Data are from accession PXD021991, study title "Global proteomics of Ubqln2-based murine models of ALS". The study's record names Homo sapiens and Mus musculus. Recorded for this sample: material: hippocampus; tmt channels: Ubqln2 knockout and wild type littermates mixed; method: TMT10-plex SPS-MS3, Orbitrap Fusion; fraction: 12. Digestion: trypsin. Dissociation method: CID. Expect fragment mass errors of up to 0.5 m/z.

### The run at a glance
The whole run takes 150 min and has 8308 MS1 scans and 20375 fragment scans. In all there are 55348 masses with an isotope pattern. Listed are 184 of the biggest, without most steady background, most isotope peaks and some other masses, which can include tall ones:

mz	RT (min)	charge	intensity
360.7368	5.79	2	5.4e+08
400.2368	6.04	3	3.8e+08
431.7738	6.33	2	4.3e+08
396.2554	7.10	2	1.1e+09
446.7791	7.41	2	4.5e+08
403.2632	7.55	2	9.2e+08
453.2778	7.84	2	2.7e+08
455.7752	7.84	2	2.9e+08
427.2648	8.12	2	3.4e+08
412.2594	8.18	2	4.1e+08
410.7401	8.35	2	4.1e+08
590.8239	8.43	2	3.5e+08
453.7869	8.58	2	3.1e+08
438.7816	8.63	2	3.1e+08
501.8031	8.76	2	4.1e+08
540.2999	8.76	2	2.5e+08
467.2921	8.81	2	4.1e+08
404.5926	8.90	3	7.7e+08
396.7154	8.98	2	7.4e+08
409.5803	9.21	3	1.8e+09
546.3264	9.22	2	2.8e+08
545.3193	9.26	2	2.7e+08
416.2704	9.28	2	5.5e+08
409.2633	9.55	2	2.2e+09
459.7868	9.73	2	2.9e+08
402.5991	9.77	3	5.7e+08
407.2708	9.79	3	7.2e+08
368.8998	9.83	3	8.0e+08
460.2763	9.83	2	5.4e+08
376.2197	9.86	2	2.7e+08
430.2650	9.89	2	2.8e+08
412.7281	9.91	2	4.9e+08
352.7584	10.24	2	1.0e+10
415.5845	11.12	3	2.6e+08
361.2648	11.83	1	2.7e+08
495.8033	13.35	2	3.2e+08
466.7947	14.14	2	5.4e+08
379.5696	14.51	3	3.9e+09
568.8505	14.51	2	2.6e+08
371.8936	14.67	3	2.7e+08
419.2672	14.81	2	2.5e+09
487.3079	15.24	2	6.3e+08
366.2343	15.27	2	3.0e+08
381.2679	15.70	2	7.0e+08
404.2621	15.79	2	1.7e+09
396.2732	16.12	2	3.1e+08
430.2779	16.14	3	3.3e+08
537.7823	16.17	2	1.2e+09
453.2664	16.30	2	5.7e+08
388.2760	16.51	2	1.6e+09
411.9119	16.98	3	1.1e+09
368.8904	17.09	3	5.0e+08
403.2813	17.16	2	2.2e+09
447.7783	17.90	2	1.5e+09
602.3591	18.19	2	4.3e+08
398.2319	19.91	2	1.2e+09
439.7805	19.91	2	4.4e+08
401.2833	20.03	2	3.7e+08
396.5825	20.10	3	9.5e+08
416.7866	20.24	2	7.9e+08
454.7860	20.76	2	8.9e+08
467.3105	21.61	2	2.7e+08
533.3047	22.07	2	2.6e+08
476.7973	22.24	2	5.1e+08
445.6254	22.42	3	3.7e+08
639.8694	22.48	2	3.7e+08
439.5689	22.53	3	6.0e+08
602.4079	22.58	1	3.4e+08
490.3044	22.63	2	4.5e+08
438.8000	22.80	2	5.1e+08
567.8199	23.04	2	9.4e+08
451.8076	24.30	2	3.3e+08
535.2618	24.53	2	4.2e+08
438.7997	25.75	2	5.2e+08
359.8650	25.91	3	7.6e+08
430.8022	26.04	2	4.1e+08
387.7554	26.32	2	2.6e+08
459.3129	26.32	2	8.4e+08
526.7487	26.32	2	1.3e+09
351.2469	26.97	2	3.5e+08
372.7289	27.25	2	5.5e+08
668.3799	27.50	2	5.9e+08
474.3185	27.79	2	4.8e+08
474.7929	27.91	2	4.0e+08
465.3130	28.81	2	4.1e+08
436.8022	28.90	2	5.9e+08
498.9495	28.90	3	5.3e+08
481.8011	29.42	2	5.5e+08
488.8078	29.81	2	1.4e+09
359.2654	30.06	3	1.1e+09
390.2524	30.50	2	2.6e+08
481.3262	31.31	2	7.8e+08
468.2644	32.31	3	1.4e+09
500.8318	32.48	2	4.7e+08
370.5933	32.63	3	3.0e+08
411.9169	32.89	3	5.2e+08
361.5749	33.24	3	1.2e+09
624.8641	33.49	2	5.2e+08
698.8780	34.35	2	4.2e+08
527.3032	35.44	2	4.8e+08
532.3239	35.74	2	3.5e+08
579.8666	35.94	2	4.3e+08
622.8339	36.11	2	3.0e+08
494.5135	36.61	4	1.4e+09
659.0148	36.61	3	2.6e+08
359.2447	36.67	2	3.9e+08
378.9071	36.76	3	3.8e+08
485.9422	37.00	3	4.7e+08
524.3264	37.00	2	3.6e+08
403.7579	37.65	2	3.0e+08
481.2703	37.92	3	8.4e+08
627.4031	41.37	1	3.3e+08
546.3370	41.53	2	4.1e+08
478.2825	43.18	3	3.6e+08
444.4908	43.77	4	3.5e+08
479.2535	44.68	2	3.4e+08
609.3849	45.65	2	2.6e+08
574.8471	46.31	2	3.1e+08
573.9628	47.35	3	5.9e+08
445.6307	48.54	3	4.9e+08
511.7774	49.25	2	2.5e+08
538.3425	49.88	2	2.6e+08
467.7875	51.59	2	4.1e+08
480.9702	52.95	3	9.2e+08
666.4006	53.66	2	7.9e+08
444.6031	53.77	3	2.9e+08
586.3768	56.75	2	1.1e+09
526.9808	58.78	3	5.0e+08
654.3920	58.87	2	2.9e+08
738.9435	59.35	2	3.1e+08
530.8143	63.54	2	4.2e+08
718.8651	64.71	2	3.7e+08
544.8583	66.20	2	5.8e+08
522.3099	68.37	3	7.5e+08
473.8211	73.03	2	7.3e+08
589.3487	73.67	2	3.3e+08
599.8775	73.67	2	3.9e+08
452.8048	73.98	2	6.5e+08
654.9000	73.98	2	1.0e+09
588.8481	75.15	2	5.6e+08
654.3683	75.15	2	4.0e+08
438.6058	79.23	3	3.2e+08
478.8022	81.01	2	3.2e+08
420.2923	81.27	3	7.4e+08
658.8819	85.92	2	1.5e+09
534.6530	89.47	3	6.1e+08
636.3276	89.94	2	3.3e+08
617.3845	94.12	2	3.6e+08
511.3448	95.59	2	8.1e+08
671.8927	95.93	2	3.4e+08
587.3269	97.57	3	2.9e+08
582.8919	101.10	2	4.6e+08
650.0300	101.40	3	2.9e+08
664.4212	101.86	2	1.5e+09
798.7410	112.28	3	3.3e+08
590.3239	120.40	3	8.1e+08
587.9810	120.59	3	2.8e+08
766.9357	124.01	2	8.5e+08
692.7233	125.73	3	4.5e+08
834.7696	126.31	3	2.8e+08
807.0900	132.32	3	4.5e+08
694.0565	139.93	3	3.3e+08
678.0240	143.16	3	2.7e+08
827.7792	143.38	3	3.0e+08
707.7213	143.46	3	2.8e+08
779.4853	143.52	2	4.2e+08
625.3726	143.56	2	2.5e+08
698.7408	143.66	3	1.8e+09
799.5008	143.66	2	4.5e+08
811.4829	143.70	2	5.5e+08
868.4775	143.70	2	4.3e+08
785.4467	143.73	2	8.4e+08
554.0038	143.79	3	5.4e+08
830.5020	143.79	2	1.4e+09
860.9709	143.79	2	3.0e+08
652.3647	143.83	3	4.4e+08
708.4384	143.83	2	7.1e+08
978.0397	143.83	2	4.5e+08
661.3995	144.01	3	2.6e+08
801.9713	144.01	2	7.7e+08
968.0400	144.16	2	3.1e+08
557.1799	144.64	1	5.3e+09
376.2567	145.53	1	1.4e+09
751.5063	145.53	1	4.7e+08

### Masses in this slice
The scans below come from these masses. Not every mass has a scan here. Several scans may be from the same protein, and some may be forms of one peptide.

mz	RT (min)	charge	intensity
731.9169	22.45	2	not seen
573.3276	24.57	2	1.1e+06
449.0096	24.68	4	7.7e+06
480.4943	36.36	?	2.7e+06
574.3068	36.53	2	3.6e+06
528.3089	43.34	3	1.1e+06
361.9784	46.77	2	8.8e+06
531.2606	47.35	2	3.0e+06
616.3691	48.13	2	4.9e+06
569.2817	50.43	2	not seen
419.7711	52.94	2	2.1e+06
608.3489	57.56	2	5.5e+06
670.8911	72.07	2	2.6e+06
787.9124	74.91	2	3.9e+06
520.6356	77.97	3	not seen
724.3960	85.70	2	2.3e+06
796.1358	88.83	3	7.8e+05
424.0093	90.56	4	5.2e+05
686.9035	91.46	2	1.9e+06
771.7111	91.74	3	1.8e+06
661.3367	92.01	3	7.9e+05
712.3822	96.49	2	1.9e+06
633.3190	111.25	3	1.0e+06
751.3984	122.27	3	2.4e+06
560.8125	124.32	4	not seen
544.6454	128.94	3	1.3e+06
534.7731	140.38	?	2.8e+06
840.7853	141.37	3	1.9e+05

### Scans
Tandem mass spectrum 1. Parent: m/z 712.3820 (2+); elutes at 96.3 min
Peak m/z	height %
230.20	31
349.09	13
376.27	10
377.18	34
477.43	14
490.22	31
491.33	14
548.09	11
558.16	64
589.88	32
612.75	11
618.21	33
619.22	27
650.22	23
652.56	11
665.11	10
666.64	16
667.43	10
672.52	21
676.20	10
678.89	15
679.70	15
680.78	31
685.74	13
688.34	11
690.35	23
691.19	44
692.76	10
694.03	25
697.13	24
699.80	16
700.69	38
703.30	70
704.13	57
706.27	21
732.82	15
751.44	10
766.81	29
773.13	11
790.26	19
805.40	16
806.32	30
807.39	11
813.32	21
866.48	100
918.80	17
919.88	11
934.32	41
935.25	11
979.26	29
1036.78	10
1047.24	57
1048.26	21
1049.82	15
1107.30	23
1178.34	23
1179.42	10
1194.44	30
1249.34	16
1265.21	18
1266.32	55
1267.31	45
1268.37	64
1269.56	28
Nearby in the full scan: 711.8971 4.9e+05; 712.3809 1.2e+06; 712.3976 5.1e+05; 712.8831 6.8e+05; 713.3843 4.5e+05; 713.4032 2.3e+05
Ions assigned:
558.16	y5
934.32	y8
1047.24	y9
377.18	b1
490.22	b2
650.22	b3
866.48	b5
979.26	b6
1107.30	b7
1178.34	b8
349.09	a1
703.30	precursor-H2O(2+)
491.33	b2+i
935.25	y8+i
1048.26	y9+i
1179.42	b8+i
Candidates:
1. [+229.1629]-FLC[+57.0215]SELQAAR	0.99

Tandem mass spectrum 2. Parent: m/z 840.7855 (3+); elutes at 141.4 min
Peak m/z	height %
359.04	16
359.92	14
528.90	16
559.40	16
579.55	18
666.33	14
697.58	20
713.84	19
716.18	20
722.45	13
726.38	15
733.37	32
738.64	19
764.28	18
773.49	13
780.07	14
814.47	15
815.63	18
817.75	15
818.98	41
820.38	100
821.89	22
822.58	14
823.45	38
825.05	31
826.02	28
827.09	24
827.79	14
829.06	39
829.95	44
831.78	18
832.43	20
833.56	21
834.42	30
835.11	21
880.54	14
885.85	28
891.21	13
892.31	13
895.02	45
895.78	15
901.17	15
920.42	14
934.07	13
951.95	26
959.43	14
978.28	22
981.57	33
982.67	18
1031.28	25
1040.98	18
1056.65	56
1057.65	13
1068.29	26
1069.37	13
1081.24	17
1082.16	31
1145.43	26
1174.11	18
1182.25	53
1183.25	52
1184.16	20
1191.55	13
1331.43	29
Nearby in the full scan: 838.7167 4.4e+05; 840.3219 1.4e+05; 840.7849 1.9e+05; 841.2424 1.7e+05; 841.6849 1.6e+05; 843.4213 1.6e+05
Ions assigned:
773.49	y5
666.33	y9(2+)
722.45	y10(2+)
981.57	y14(2+)
1031.28	y15(2+)
559.40	b3
1174.11	b16(2+)
359.04	y3 or y4(2+)
835.11	precursor-H2O(3+)
Candidates:
1. [+229.1629]-TEVPYEELWLEEGK[+229.1629]PSR	0.90

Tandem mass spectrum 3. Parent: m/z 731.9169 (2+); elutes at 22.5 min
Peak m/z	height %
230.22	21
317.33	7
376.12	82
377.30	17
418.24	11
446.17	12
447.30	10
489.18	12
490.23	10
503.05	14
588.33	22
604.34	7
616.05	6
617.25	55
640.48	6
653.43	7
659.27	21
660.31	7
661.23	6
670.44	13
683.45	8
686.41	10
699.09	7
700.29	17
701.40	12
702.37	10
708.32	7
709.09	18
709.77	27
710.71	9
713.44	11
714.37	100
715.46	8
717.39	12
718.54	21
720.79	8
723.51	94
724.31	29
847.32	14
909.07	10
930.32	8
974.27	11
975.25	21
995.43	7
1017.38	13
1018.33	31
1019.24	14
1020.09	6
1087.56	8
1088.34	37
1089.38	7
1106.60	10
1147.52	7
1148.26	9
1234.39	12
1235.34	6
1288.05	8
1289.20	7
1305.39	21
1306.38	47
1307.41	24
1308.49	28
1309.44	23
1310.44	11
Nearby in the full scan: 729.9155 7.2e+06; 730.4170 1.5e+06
Ions assigned:
376.12	y1
489.18	y2
617.25	y3
1017.38	y7
446.17	b2
503.05	b3
604.34	b4
974.27	b7
1087.56	b8
700.29	b5-H2O
418.24	a2
377.30	y1+i
Candidates:
1. [+229.1629]-SEGTNQQIK[+229.1629]	0.99

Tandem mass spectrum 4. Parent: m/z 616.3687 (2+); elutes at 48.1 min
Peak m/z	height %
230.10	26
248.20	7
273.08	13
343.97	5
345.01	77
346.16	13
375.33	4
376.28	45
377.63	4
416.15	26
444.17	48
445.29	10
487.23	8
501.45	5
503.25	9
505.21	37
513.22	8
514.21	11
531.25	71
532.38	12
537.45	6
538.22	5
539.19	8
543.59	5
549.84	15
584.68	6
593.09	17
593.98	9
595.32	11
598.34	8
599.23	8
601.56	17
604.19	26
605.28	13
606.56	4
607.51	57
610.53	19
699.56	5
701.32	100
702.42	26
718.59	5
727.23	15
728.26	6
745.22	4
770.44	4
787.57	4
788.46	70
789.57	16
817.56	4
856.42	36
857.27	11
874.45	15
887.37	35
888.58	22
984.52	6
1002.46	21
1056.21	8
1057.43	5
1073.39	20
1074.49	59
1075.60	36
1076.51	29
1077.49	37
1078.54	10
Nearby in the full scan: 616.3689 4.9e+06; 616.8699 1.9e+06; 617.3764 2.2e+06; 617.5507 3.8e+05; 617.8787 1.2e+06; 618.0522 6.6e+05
Ions assigned:
376.28	y1
505.21	y2
604.19	y3
701.32	y4
788.46	y5
887.37	y6
345.01	b1
444.17	b2
531.25	b3
727.23	b5
856.42	b6
487.23	y2-H2O
770.44	y5-H2O
513.22	b3-H2O
416.15	a2
503.25	a3
607.51	precursor-H2O(2+)
445.29	b2+i
532.38	b3+i
605.28	y3+i
702.42	y4+i
728.26	b5+i
789.57	y5+i
857.27	b6+i
Candidates:
1. [+229.1629]-DVSPVEK[+229.1629]	0.99

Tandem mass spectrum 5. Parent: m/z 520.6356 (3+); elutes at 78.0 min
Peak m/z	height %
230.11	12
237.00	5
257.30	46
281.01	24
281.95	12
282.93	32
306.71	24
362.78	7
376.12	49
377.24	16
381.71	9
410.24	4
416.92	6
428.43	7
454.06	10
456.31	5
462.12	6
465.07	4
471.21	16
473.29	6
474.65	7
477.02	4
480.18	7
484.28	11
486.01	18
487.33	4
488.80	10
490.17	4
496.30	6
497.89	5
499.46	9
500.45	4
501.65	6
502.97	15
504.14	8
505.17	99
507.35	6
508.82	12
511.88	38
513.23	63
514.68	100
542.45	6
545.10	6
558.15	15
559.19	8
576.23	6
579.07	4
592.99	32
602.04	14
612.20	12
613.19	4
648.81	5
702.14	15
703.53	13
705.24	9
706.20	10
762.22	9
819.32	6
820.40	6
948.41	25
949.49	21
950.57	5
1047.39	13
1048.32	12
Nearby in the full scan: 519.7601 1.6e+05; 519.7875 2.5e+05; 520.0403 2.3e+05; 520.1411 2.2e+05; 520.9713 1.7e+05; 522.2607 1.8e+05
Ions assigned:
376.12	y1
513.23	y2
257.30	y2(2+)
612.20	y3
306.71	y3(2+)
501.65	y7(2+)
705.24	b5
762.22	b6
381.71	b6(2+)
819.32	b7
410.24	b7(2+)
948.41	b8
474.65	b8(2+)
1047.39	b9
592.99	b10(2+)
558.15	b4 or y8(2+)
514.68	precursor-H2O(3+)
377.24	y1+i
613.19	y3+i
Candidates:
1. [+229.1629]-GGTLFGGEVHK[+229.1629]	0.99

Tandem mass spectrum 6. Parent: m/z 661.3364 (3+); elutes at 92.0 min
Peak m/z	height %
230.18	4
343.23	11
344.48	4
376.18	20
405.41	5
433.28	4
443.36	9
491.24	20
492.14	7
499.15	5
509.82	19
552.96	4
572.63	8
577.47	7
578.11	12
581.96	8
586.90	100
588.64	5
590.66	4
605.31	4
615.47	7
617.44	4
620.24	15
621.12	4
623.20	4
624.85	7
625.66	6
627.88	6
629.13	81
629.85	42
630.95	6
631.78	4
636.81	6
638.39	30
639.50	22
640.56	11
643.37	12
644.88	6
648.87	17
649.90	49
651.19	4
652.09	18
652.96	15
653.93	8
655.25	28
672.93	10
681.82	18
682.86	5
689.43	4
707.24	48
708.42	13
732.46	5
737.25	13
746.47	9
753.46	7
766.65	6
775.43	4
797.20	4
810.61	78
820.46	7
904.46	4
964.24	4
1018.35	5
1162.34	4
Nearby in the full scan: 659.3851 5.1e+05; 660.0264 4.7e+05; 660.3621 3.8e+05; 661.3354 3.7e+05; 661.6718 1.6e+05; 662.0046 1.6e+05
Ions assigned:
376.18	y1
491.24	y2
620.24	y3
707.24	y4
820.46	y5
1018.35	y7
509.82	y7(2+)
586.90	y9(2+)
964.24	b7
1162.34	b9
581.96	b9(2+)
638.39	b10(2+)
681.82	b11(2+)
746.47	b12(2+)
904.46	y6-NH3
572.63	b9-H2O(2+)
629.13	b10-H2O(2+)
672.93	b11-H2O(2+)
737.25	b12-H2O(2+)
655.25	precursor-H2O(3+)
492.14	y2+i
621.12	y3+i
708.42	y4+i
Candidates:
1. [+229.1629]-GDTFC[+57.0215]PGPTLSEDK[+229.1629]	0.99

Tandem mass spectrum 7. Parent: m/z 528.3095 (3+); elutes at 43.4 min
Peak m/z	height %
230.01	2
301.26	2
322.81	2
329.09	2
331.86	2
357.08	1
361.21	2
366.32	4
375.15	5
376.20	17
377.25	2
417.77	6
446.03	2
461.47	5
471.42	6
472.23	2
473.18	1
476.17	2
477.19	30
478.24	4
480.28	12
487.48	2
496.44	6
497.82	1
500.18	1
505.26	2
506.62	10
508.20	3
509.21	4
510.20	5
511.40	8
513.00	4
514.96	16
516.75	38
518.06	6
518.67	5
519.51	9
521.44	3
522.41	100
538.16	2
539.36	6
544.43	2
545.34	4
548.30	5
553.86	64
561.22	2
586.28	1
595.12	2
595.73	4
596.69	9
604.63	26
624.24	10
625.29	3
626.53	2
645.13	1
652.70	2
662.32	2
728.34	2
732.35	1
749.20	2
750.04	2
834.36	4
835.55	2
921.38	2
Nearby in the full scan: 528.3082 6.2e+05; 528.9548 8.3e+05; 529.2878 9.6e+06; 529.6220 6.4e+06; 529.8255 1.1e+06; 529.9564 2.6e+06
Ions assigned:
376.20	y1
477.19	y2
548.30	y3
662.32	y4
375.15	y5(2+)
480.28	y7(2+)
624.24	b6
361.21	b7(2+)
834.36	b8
417.77	b8(2+)
921.38	b9
553.86	b11(2+)
604.63	b12(2+)
508.20	b5-NH3
522.41	precursor-H2O(3+)
377.25	y1+i
478.24	y2+i
625.29	b6+i
835.55	b8+i
Candidates:
1. SSRPPVPISNATK[+229.1629]	0.99

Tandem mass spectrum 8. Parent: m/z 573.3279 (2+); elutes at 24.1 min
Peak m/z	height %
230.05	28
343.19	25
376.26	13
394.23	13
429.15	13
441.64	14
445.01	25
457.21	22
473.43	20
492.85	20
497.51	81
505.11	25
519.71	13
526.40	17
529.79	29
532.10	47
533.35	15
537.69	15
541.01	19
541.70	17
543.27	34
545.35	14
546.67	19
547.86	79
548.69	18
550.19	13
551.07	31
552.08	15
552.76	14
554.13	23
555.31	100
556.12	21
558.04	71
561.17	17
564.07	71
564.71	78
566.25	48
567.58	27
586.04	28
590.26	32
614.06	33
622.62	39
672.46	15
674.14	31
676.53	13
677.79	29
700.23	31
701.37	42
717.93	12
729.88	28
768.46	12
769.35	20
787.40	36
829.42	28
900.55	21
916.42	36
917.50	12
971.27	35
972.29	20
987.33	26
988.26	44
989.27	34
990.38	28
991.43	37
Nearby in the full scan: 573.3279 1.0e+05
Ions assigned:
614.06	y6
701.37	y7
829.42	y9
445.01	b3
532.10	b4
700.23	b6
787.40	b7
900.55	b8
971.27	b9
429.15	y4-NH3
769.35	b7-H2O
564.07	precursor-H2O(2+)
972.29	b9+i
Candidates:
1. [+229.1629]-SGASPASLAR	0.99

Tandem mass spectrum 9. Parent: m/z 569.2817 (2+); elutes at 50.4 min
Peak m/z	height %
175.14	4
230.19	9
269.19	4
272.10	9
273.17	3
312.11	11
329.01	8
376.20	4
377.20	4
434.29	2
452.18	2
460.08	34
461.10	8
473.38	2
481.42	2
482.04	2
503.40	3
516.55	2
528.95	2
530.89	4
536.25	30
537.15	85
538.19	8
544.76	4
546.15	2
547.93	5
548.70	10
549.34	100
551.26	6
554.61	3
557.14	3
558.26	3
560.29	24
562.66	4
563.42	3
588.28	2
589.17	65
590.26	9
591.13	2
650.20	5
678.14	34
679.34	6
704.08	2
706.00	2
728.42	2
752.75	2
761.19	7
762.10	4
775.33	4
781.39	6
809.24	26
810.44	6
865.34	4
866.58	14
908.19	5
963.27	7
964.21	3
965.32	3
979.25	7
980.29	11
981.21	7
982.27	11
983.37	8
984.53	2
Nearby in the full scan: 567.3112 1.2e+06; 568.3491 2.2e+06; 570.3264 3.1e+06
Ions assigned:
329.01	y3
460.08	y4
589.17	y5
761.19	y7
377.20	b1
549.34	b3
678.14	b4
809.24	b5
963.27	b7
312.11	y3-NH3
650.20	a4
560.29	precursor-H2O(2+)
461.10	y4+i
590.26	y5+i
762.10	y7+i
810.44	b5+i
964.21	b7+i
Candidates:
1. [+229.1629]-FGDEMPGR	0.99

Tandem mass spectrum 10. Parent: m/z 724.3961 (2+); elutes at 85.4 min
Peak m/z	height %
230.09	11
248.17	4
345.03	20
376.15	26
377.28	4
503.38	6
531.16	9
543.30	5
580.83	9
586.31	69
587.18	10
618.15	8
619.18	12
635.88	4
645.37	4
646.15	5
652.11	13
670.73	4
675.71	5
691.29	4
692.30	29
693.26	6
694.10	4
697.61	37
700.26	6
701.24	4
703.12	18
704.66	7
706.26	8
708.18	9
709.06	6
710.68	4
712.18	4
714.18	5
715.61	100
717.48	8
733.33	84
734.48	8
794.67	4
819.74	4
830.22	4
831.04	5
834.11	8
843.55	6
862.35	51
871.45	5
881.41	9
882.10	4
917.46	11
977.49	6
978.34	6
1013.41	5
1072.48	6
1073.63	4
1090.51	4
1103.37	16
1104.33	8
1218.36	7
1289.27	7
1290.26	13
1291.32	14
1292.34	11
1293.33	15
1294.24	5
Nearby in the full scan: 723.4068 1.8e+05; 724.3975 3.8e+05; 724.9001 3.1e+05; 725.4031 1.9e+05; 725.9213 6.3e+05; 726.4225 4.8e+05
Ions assigned:
376.15	y1
586.31	y3
917.46	y6
1103.37	y7
345.03	b1
531.16	b2
618.15	b3
733.33	b4
862.35	b5
1072.48	b7
503.38	a2
377.28	y1+i
587.18	y3+i
734.48	b4+i
1073.63	b7+i
1104.33	y7+i
Candidates:
1. [+229.1629]-DWSDEPIK[+229.1629]	0.50
2. [+229.1629]-DWSDEPLK[+229.1629]	0.50
I/L variants: identical fragment masses.

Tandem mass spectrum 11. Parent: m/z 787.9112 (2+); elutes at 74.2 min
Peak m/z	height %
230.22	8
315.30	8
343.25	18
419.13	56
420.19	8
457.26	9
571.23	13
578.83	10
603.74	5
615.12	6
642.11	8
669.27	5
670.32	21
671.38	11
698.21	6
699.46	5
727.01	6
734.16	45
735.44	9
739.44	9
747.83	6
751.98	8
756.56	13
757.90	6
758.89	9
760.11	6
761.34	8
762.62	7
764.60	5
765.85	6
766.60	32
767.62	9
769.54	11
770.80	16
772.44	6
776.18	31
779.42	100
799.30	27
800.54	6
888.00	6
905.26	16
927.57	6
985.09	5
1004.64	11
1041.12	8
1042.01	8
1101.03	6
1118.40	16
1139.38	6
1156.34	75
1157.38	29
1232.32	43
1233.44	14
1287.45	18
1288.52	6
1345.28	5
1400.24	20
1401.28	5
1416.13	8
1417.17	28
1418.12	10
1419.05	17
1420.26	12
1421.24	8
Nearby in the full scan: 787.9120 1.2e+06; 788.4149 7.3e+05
Ions assigned:
419.13	y3
776.18	y6
905.26	y7
1118.40	y9
1232.32	y10
343.25	b1
457.26	b2
571.23	b3
670.32	b4
799.30	b5
1156.34	b8
1287.45	b9
1139.38	b8-NH3
420.19	y3+i
671.38	b4+i
1157.38	b8+i
1233.44	y10+i
1288.52	b9+i
Candidates:
1. [+229.1629]-INNVEQNDMLR	0.99

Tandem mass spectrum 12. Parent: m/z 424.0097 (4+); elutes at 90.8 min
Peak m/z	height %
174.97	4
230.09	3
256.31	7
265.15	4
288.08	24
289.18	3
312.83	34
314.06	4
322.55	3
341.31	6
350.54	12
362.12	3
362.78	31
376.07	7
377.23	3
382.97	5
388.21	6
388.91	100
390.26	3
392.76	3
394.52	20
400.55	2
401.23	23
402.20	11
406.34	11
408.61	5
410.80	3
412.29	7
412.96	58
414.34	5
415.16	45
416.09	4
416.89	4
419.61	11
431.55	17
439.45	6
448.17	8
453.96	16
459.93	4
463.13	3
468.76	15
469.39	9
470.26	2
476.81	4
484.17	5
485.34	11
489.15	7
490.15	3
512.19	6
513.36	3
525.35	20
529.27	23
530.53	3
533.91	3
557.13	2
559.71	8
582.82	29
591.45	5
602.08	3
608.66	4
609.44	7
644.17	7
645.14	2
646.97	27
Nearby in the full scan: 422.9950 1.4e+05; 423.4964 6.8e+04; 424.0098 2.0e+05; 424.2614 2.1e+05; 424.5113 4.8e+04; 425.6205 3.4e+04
Ions assigned:
174.97	y1
288.08	y2
401.23	y3
529.27	y4
485.34	y8(2+)
362.78	b2(2+)
468.76	b4(2+)
525.35	b5(2+)
582.82	b6(2+)
388.91	b6(3+)
646.97	b7(2+)
419.61	precursor-H2O(4+)
Candidates:
1. [+229.1629]-HK[+229.1629]PDLDQILR	0.99

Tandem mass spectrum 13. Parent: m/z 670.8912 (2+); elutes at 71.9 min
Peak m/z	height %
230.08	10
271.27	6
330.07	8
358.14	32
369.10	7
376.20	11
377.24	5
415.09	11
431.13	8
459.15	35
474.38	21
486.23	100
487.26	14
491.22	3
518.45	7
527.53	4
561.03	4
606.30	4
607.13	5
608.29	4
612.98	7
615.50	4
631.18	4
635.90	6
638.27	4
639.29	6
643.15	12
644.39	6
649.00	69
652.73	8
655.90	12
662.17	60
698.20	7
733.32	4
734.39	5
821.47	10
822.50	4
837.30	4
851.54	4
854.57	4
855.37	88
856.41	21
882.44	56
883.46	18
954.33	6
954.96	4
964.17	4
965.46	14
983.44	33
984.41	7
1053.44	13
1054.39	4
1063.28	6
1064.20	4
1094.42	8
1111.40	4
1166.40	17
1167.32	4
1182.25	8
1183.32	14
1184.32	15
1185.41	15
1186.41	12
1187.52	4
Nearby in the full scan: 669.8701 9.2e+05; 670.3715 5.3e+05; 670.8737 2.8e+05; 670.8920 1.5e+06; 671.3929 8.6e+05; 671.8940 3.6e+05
Ions assigned:
486.23	y4
882.44	y8
983.44	y9
358.14	b1
459.15	b2
643.15	b4
855.37	b6
954.33	b7
1053.44	b8
369.10	y3-H2O
965.46	y9-H2O
837.30	b6-H2O
330.07	a1
431.13	a2
662.17	precursor-H2O(2+)
487.26	y4+i
856.41	b6+i
883.46	y8+i
984.41	y9+i
1054.39	b8+i
Candidates:
1. [+229.1629]-QTPSPDVVLR	0.99

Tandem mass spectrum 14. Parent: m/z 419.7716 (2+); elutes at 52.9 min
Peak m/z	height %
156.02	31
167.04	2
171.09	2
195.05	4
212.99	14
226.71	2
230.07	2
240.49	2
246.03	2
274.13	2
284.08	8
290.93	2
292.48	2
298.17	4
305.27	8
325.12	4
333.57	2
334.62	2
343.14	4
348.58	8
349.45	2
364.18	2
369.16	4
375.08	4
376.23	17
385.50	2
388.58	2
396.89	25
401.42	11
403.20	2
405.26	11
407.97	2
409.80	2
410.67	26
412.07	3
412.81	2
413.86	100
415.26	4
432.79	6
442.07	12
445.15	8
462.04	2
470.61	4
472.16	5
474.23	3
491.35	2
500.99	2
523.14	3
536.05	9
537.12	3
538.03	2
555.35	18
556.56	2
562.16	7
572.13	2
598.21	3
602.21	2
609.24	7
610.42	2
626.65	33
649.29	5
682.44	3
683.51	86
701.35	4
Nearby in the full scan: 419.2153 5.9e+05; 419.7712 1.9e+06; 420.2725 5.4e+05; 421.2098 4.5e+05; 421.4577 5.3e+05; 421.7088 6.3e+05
Ions assigned: no assignments
Candidates: unidentified

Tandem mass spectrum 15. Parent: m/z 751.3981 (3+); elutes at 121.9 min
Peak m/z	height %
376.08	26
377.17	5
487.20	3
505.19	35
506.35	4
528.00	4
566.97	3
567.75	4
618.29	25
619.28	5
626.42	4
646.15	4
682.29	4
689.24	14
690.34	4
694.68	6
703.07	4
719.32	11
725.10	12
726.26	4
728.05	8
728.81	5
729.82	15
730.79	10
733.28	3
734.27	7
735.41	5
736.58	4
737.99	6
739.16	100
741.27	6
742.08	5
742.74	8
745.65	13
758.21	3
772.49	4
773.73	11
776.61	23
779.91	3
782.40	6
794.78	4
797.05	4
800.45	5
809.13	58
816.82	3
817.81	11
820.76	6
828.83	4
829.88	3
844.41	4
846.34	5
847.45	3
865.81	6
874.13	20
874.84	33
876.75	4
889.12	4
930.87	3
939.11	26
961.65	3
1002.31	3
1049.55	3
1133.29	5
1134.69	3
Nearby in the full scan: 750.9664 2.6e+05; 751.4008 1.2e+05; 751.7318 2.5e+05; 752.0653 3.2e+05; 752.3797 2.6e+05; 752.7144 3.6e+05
Ions assigned:
376.08	y1
505.19	y2
618.29	y3
689.24	y4
776.61	y5
1002.31	b7
1133.29	b8
739.16	b12(2+)
817.81	b14(2+)
874.84	b15(2+)
939.11	b16(2+)
487.20	y2-H2O
729.82	b12-H2O(2+)
809.13	b14-H2O(2+)
773.73	b13-H2O(2+) or b13-NH3(2+)
745.65	precursor-H2O(3+)
377.17	y1+i
506.35	y2+i
619.28	y3+i
690.34	y4+i
Candidates:
1. [+229.1629]-NIASIC[+57.0215]NMGTNASALEK[+229.1629]	0.99

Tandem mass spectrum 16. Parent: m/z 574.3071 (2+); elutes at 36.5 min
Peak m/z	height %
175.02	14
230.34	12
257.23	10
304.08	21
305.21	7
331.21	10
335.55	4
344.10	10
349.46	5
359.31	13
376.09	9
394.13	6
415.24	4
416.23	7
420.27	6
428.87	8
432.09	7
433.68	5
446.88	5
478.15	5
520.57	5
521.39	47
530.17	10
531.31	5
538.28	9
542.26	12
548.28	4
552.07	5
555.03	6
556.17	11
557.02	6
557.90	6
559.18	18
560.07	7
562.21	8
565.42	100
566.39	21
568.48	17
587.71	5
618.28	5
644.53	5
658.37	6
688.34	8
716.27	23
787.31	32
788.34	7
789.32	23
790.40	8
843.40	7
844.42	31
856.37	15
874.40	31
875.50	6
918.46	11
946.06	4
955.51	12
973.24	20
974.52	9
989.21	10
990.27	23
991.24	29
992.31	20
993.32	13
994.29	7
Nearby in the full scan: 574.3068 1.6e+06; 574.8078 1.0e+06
Ions assigned:
175.02	y1
432.09	y4
618.28	y5
789.32	y7
416.23	b2
530.17	b3
716.27	b4
787.31	b5
874.40	b6
344.10	y3-NH3
415.24	y4-NH3
856.37	b6-H2O
955.51	b7-H2O
331.21	a1
688.34	a4
565.42	precursor-H2O(2+)
788.34	b5+i
790.40	y7+i
875.50	b6+i
Candidates:
1. [+229.1629]-EGNWASVR	0.99

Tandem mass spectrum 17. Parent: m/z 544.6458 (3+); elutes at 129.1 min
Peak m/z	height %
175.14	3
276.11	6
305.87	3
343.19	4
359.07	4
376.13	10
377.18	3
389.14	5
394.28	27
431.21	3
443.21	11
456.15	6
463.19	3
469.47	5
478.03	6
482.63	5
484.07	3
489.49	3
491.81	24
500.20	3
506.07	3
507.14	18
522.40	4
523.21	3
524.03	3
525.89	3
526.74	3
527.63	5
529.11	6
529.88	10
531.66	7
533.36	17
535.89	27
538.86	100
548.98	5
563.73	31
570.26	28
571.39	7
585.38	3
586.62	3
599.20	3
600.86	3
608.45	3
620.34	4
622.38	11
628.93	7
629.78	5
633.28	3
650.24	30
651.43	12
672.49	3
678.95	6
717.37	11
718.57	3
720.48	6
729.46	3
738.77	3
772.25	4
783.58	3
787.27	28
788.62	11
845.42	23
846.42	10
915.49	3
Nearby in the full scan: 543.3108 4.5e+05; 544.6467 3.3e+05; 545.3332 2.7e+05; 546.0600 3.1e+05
Ions assigned:
175.14	y1
276.11	y2
389.14	y3
650.24	y5
787.27	y6
394.28	y6(2+)
915.49	y7
531.66	y8(2+)
343.19	b1
456.15	b2
570.26	b3
717.37	b4
845.42	b5
491.81	b6(2+)
622.38	b8(2+)
678.95	b9(2+)
729.46	b10(2+)
538.86	precursor-H2O(3+)
571.39	b3+i
651.43	y5+i
846.42	b5+i
Candidates:
1. [+229.1629]-LLNFQHNFITR	0.99

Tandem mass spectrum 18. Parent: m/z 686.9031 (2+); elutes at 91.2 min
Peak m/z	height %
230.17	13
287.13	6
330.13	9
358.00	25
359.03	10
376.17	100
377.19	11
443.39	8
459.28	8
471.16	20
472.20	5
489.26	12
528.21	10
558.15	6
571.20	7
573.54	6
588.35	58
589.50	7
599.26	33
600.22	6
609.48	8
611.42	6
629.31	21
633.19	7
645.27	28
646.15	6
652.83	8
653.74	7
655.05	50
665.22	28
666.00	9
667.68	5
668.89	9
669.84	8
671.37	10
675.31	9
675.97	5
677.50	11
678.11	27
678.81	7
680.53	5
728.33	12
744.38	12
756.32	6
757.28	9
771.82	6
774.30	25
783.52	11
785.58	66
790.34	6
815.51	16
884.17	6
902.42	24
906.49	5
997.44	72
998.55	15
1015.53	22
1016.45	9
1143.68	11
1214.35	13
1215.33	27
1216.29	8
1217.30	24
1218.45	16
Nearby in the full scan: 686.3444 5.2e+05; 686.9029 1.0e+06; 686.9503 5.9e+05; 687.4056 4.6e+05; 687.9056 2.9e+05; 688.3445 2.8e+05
Ions assigned:
376.17	y1
588.35	y3
774.30	y4
902.42	y6
1015.53	y7
287.13	b1
358.00	b2
471.16	b3
528.21	b4
599.26	b5
997.44	b8
756.32	y4-H2O
757.28	y4-NH3
330.13	a2
678.11	precursor-H2O(2+)
377.19	y1+i
472.20	b3+i
589.50	y3+i
600.22	b5+i
998.55	b8+i
1016.45	y7+i
Candidates:
1. [+229.1629]-GAIGAWPDK[+229.1629]	0.99

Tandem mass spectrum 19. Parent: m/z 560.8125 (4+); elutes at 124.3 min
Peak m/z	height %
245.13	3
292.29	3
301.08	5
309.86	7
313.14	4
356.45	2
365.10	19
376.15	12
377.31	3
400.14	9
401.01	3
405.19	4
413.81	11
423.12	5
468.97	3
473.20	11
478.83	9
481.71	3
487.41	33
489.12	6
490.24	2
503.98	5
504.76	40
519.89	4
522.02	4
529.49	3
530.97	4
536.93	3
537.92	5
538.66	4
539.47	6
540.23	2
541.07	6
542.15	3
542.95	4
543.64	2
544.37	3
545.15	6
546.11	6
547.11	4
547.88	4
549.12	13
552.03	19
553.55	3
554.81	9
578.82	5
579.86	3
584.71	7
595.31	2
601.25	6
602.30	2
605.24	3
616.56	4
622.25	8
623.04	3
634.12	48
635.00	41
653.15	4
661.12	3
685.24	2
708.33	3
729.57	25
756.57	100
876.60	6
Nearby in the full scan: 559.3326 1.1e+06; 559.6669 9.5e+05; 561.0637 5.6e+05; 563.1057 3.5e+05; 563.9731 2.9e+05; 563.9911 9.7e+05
Ions assigned:
376.15	y1
634.12	y9(2+)
756.57	y11(2+)
504.76	y11(3+)
400.14	b2
601.25	b4
365.10	b5(2+)
413.81	b6(2+)
487.41	b3 or b7(2+)
377.31	y1+i
401.01	b2+i
602.30	b4+i
Candidates:
1. [+229.1629]-GISNQPFPELHC[+57.0215]AALK[+229.1629]	0.99

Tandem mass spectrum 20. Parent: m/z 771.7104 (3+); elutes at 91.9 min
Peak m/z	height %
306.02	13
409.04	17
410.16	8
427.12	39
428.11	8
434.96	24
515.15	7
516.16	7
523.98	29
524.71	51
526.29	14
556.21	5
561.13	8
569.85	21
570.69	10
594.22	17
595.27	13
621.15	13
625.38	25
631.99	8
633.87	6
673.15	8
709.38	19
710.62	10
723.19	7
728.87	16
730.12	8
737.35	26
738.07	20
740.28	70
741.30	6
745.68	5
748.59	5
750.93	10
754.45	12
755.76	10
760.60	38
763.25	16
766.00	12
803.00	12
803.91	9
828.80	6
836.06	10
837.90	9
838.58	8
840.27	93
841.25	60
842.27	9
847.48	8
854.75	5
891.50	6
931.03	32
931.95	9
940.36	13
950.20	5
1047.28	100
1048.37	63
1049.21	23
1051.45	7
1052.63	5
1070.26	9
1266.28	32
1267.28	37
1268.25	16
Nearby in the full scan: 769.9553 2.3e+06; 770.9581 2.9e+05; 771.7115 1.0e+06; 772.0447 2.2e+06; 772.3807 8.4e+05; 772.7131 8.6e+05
Ions assigned:
306.02	y2
434.96	y3
621.15	y5
836.06	y7
950.20	y8
1047.28	y9
524.71	y9(2+)
631.99	y11(2+)
737.35	y13(2+)
803.00	y14(2+)
594.22	b4
709.38	b5
840.27	b6
1051.45	b8
569.85	b9(2+)
1266.28	b10
633.87	b10(2+)
1070.26	b18(2+)
516.16	y4-H2O
515.15	y9-H2O(2+)
673.15	b11-H2O(2+)
837.90	b14-H2O(2+)
931.03	b16-H2O(2+)
841.25	b6+i
1048.37	y9+i
1052.63	b8+i
Candidates:
1. [+229.1629]-GPPIDMPNSQPNSQSVEMR	0.99

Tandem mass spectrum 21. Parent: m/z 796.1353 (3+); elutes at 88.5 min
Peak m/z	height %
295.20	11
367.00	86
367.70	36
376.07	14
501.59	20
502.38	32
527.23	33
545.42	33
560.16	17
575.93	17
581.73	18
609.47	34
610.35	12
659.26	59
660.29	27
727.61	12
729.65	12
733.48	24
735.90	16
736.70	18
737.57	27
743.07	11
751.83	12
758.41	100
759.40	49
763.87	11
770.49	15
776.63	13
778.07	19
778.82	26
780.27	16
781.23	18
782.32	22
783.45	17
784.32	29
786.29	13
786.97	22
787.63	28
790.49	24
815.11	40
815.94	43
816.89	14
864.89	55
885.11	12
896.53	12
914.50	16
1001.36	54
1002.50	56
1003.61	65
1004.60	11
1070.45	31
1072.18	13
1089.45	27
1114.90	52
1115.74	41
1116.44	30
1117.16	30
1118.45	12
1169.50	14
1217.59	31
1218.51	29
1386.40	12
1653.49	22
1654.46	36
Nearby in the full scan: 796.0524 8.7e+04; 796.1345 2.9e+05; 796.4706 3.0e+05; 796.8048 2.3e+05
Ions assigned:
376.07	y1
733.48	y2
1002.50	y5
1089.45	y6
545.42	y6(2+)
1217.59	y8
786.29	y12(2+)
815.11	y13(2+)
864.89	y14(2+)
914.50	y15(2+)
1001.36	y17(2+)
560.16	b4
659.26	b5
758.41	b6
1070.45	b10
1169.50	b11
660.29	b5+i
759.40	b6+i
1218.51	y8+i
Candidates:
1. [+229.1629]-GVSSVVGPSAVGASPGDK[+229.1629]K[+229.1629]	0.99

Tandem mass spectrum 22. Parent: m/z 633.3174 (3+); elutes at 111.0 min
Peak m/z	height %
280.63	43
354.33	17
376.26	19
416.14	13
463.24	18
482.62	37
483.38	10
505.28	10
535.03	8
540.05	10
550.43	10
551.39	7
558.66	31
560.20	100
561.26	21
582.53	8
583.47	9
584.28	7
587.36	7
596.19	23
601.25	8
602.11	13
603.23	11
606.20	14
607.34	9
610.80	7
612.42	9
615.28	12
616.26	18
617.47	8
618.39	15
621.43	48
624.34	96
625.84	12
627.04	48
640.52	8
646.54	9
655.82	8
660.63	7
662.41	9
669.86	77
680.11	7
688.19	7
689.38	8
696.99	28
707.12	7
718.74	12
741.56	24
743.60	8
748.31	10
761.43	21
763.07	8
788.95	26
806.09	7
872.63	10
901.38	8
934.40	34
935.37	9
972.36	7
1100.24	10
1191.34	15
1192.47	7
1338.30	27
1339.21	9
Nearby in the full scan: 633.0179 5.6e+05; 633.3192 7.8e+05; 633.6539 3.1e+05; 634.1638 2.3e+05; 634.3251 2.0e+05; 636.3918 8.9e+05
Ions assigned:
376.26	y1
463.24	y2
560.20	y3
280.63	y3(2+)
707.12	y4
354.33	y4(2+)
482.62	y6(2+)
540.05	y7(2+)
646.54	y9(2+)
934.40	b6
1191.34	b8
596.19	b8(2+)
1338.30	b9
669.86	b9(2+)
718.74	b10(2+)
689.38	y4-H2O
587.36	b8-H2O(2+)
660.63	b9-H2O(2+)
561.26	y3+i
935.37	b6+i
1192.47	b8+i
1339.21	b9+i
Candidates:
1. [+229.1629]-ETFPDDPC[+57.0215]FPSK[+229.1629]	0.99

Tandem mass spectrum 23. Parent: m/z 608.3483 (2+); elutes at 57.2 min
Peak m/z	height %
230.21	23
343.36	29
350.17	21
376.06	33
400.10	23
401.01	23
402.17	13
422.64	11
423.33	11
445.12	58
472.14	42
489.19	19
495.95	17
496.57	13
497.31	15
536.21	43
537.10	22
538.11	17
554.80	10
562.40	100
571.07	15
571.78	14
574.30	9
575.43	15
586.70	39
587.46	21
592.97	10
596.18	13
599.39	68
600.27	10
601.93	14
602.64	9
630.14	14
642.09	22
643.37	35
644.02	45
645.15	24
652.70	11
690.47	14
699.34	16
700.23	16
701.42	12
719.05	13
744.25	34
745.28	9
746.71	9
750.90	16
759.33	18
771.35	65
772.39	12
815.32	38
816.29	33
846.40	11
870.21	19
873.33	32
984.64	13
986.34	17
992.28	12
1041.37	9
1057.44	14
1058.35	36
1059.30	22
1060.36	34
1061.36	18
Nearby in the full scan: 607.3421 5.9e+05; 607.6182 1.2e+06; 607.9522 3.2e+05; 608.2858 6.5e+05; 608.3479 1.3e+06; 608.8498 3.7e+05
Ions assigned:
445.12	y4
574.30	y5
744.25	y7
873.33	y8
472.14	b2
771.35	b5
1041.37	b8
599.39	precursor-H2O(2+)
745.28	y7+i
772.39	b5+i
Candidates:
1. [+229.1629]-LEVAEVNGR	0.99

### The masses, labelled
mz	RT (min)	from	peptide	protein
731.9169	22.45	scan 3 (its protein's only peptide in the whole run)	[+229.1629]-SEGTNQQIK[+229.1629]	Traf3 (rests on one peptide)
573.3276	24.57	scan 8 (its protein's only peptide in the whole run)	[+229.1629]-SGASPASLAR	TOX2 (rests on one peptide)
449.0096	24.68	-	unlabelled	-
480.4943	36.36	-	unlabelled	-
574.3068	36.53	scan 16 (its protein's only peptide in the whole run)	[+229.1629]-EGNWASVR	Bcl2l2 (rests on one peptide)
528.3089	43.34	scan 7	SSRPPVPISNATK[+229.1629]	Camsap1
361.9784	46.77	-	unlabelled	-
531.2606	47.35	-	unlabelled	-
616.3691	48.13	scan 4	[+229.1629]-DVSPVEK[+229.1629]	Smchd1
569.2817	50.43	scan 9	[+229.1629]-FGDEMPGR	Cacna1a
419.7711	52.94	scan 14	unlabelled	-
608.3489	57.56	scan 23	[+229.1629]-LEVAEVNGR	Calcoco1
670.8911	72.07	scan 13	[+229.1629]-QTPSPDVVLR	Limch1
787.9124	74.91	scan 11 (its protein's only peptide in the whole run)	[+229.1629]-INNVEQNDMLR	Slc9a7 (rests on one peptide)
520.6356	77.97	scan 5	[+229.1629]-GGTLFGGEVHK[+229.1629]	Tmpo
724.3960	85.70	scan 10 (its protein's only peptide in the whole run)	[+229.1629]-DWSDEPIK[+229.1629] (I or L uncertain)	Ldlr (or a close relative) (rests on one peptide)
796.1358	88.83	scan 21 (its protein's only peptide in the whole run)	[+229.1629]-GVSSVVGPSAVGASPGDK[+229.1629]K[+229.1629]	Dis3l2 (rests on one peptide)
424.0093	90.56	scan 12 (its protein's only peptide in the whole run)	[+229.1629]-HK[+229.1629]PDLDQILR	Capn15 (rests on one peptide)
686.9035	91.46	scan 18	[+229.1629]-GAIGAWPDK[+229.1629]	Camsap1
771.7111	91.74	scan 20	[+229.1629]-GPPIDMPNSQPNSQSVEMR	Cacna1a
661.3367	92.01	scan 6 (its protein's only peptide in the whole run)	[+229.1629]-GDTFC[+57.0215]PGPTLSEDK[+229.1629]	Fgd1 (rests on one peptide)
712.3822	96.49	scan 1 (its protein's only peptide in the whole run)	[+229.1629]-FLC[+57.0215]SELQAAR	Fam98c (rests on one peptide)
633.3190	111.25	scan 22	[+229.1629]-ETFPDDPC[+57.0215]FPSK[+229.1629]	Smchd1
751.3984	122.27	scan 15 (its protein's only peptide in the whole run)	[+229.1629]-NIASIC[+57.0215]NMGTNASALEK[+229.1629]	Usp46 (rests on one peptide)
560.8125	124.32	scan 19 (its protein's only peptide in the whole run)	[+229.1629]-GISNQPFPELHC[+57.0215]AALK[+229.1629]	Psmd5 (rests on one peptide)
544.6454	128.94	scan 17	[+229.1629]-LLNFQHNFITR	Lrrc49
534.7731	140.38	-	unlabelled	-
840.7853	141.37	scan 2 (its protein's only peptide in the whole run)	[+229.1629]-TEVPYEELWLEEGK[+229.1629]PSR	Garem1 (rests on one peptide)

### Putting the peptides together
- Scans 4 and 22: 2 peptides of Structural maintenance of chromosomes flexible hinge domain-containing protein 1 (Smchd1, Q6P5D8). These scans cover residues 437-448 and 1021-1027 of its 2007 residues.
- Scans 7 and 18: 2 peptides of Calmodulin-regulated spectrin-associated protein 1 (Camsap1, A2AHC3). These scans cover residues 356-368 and 455-463 of its 1581 residues.
- Scans 9 and 20: 2 peptides of Voltage-dependent P/Q-type calcium channel subunit alpha-1A (Cacna1a, P97445). These scans cover residues 4-11 and 2002-2020 of its 2368 residues.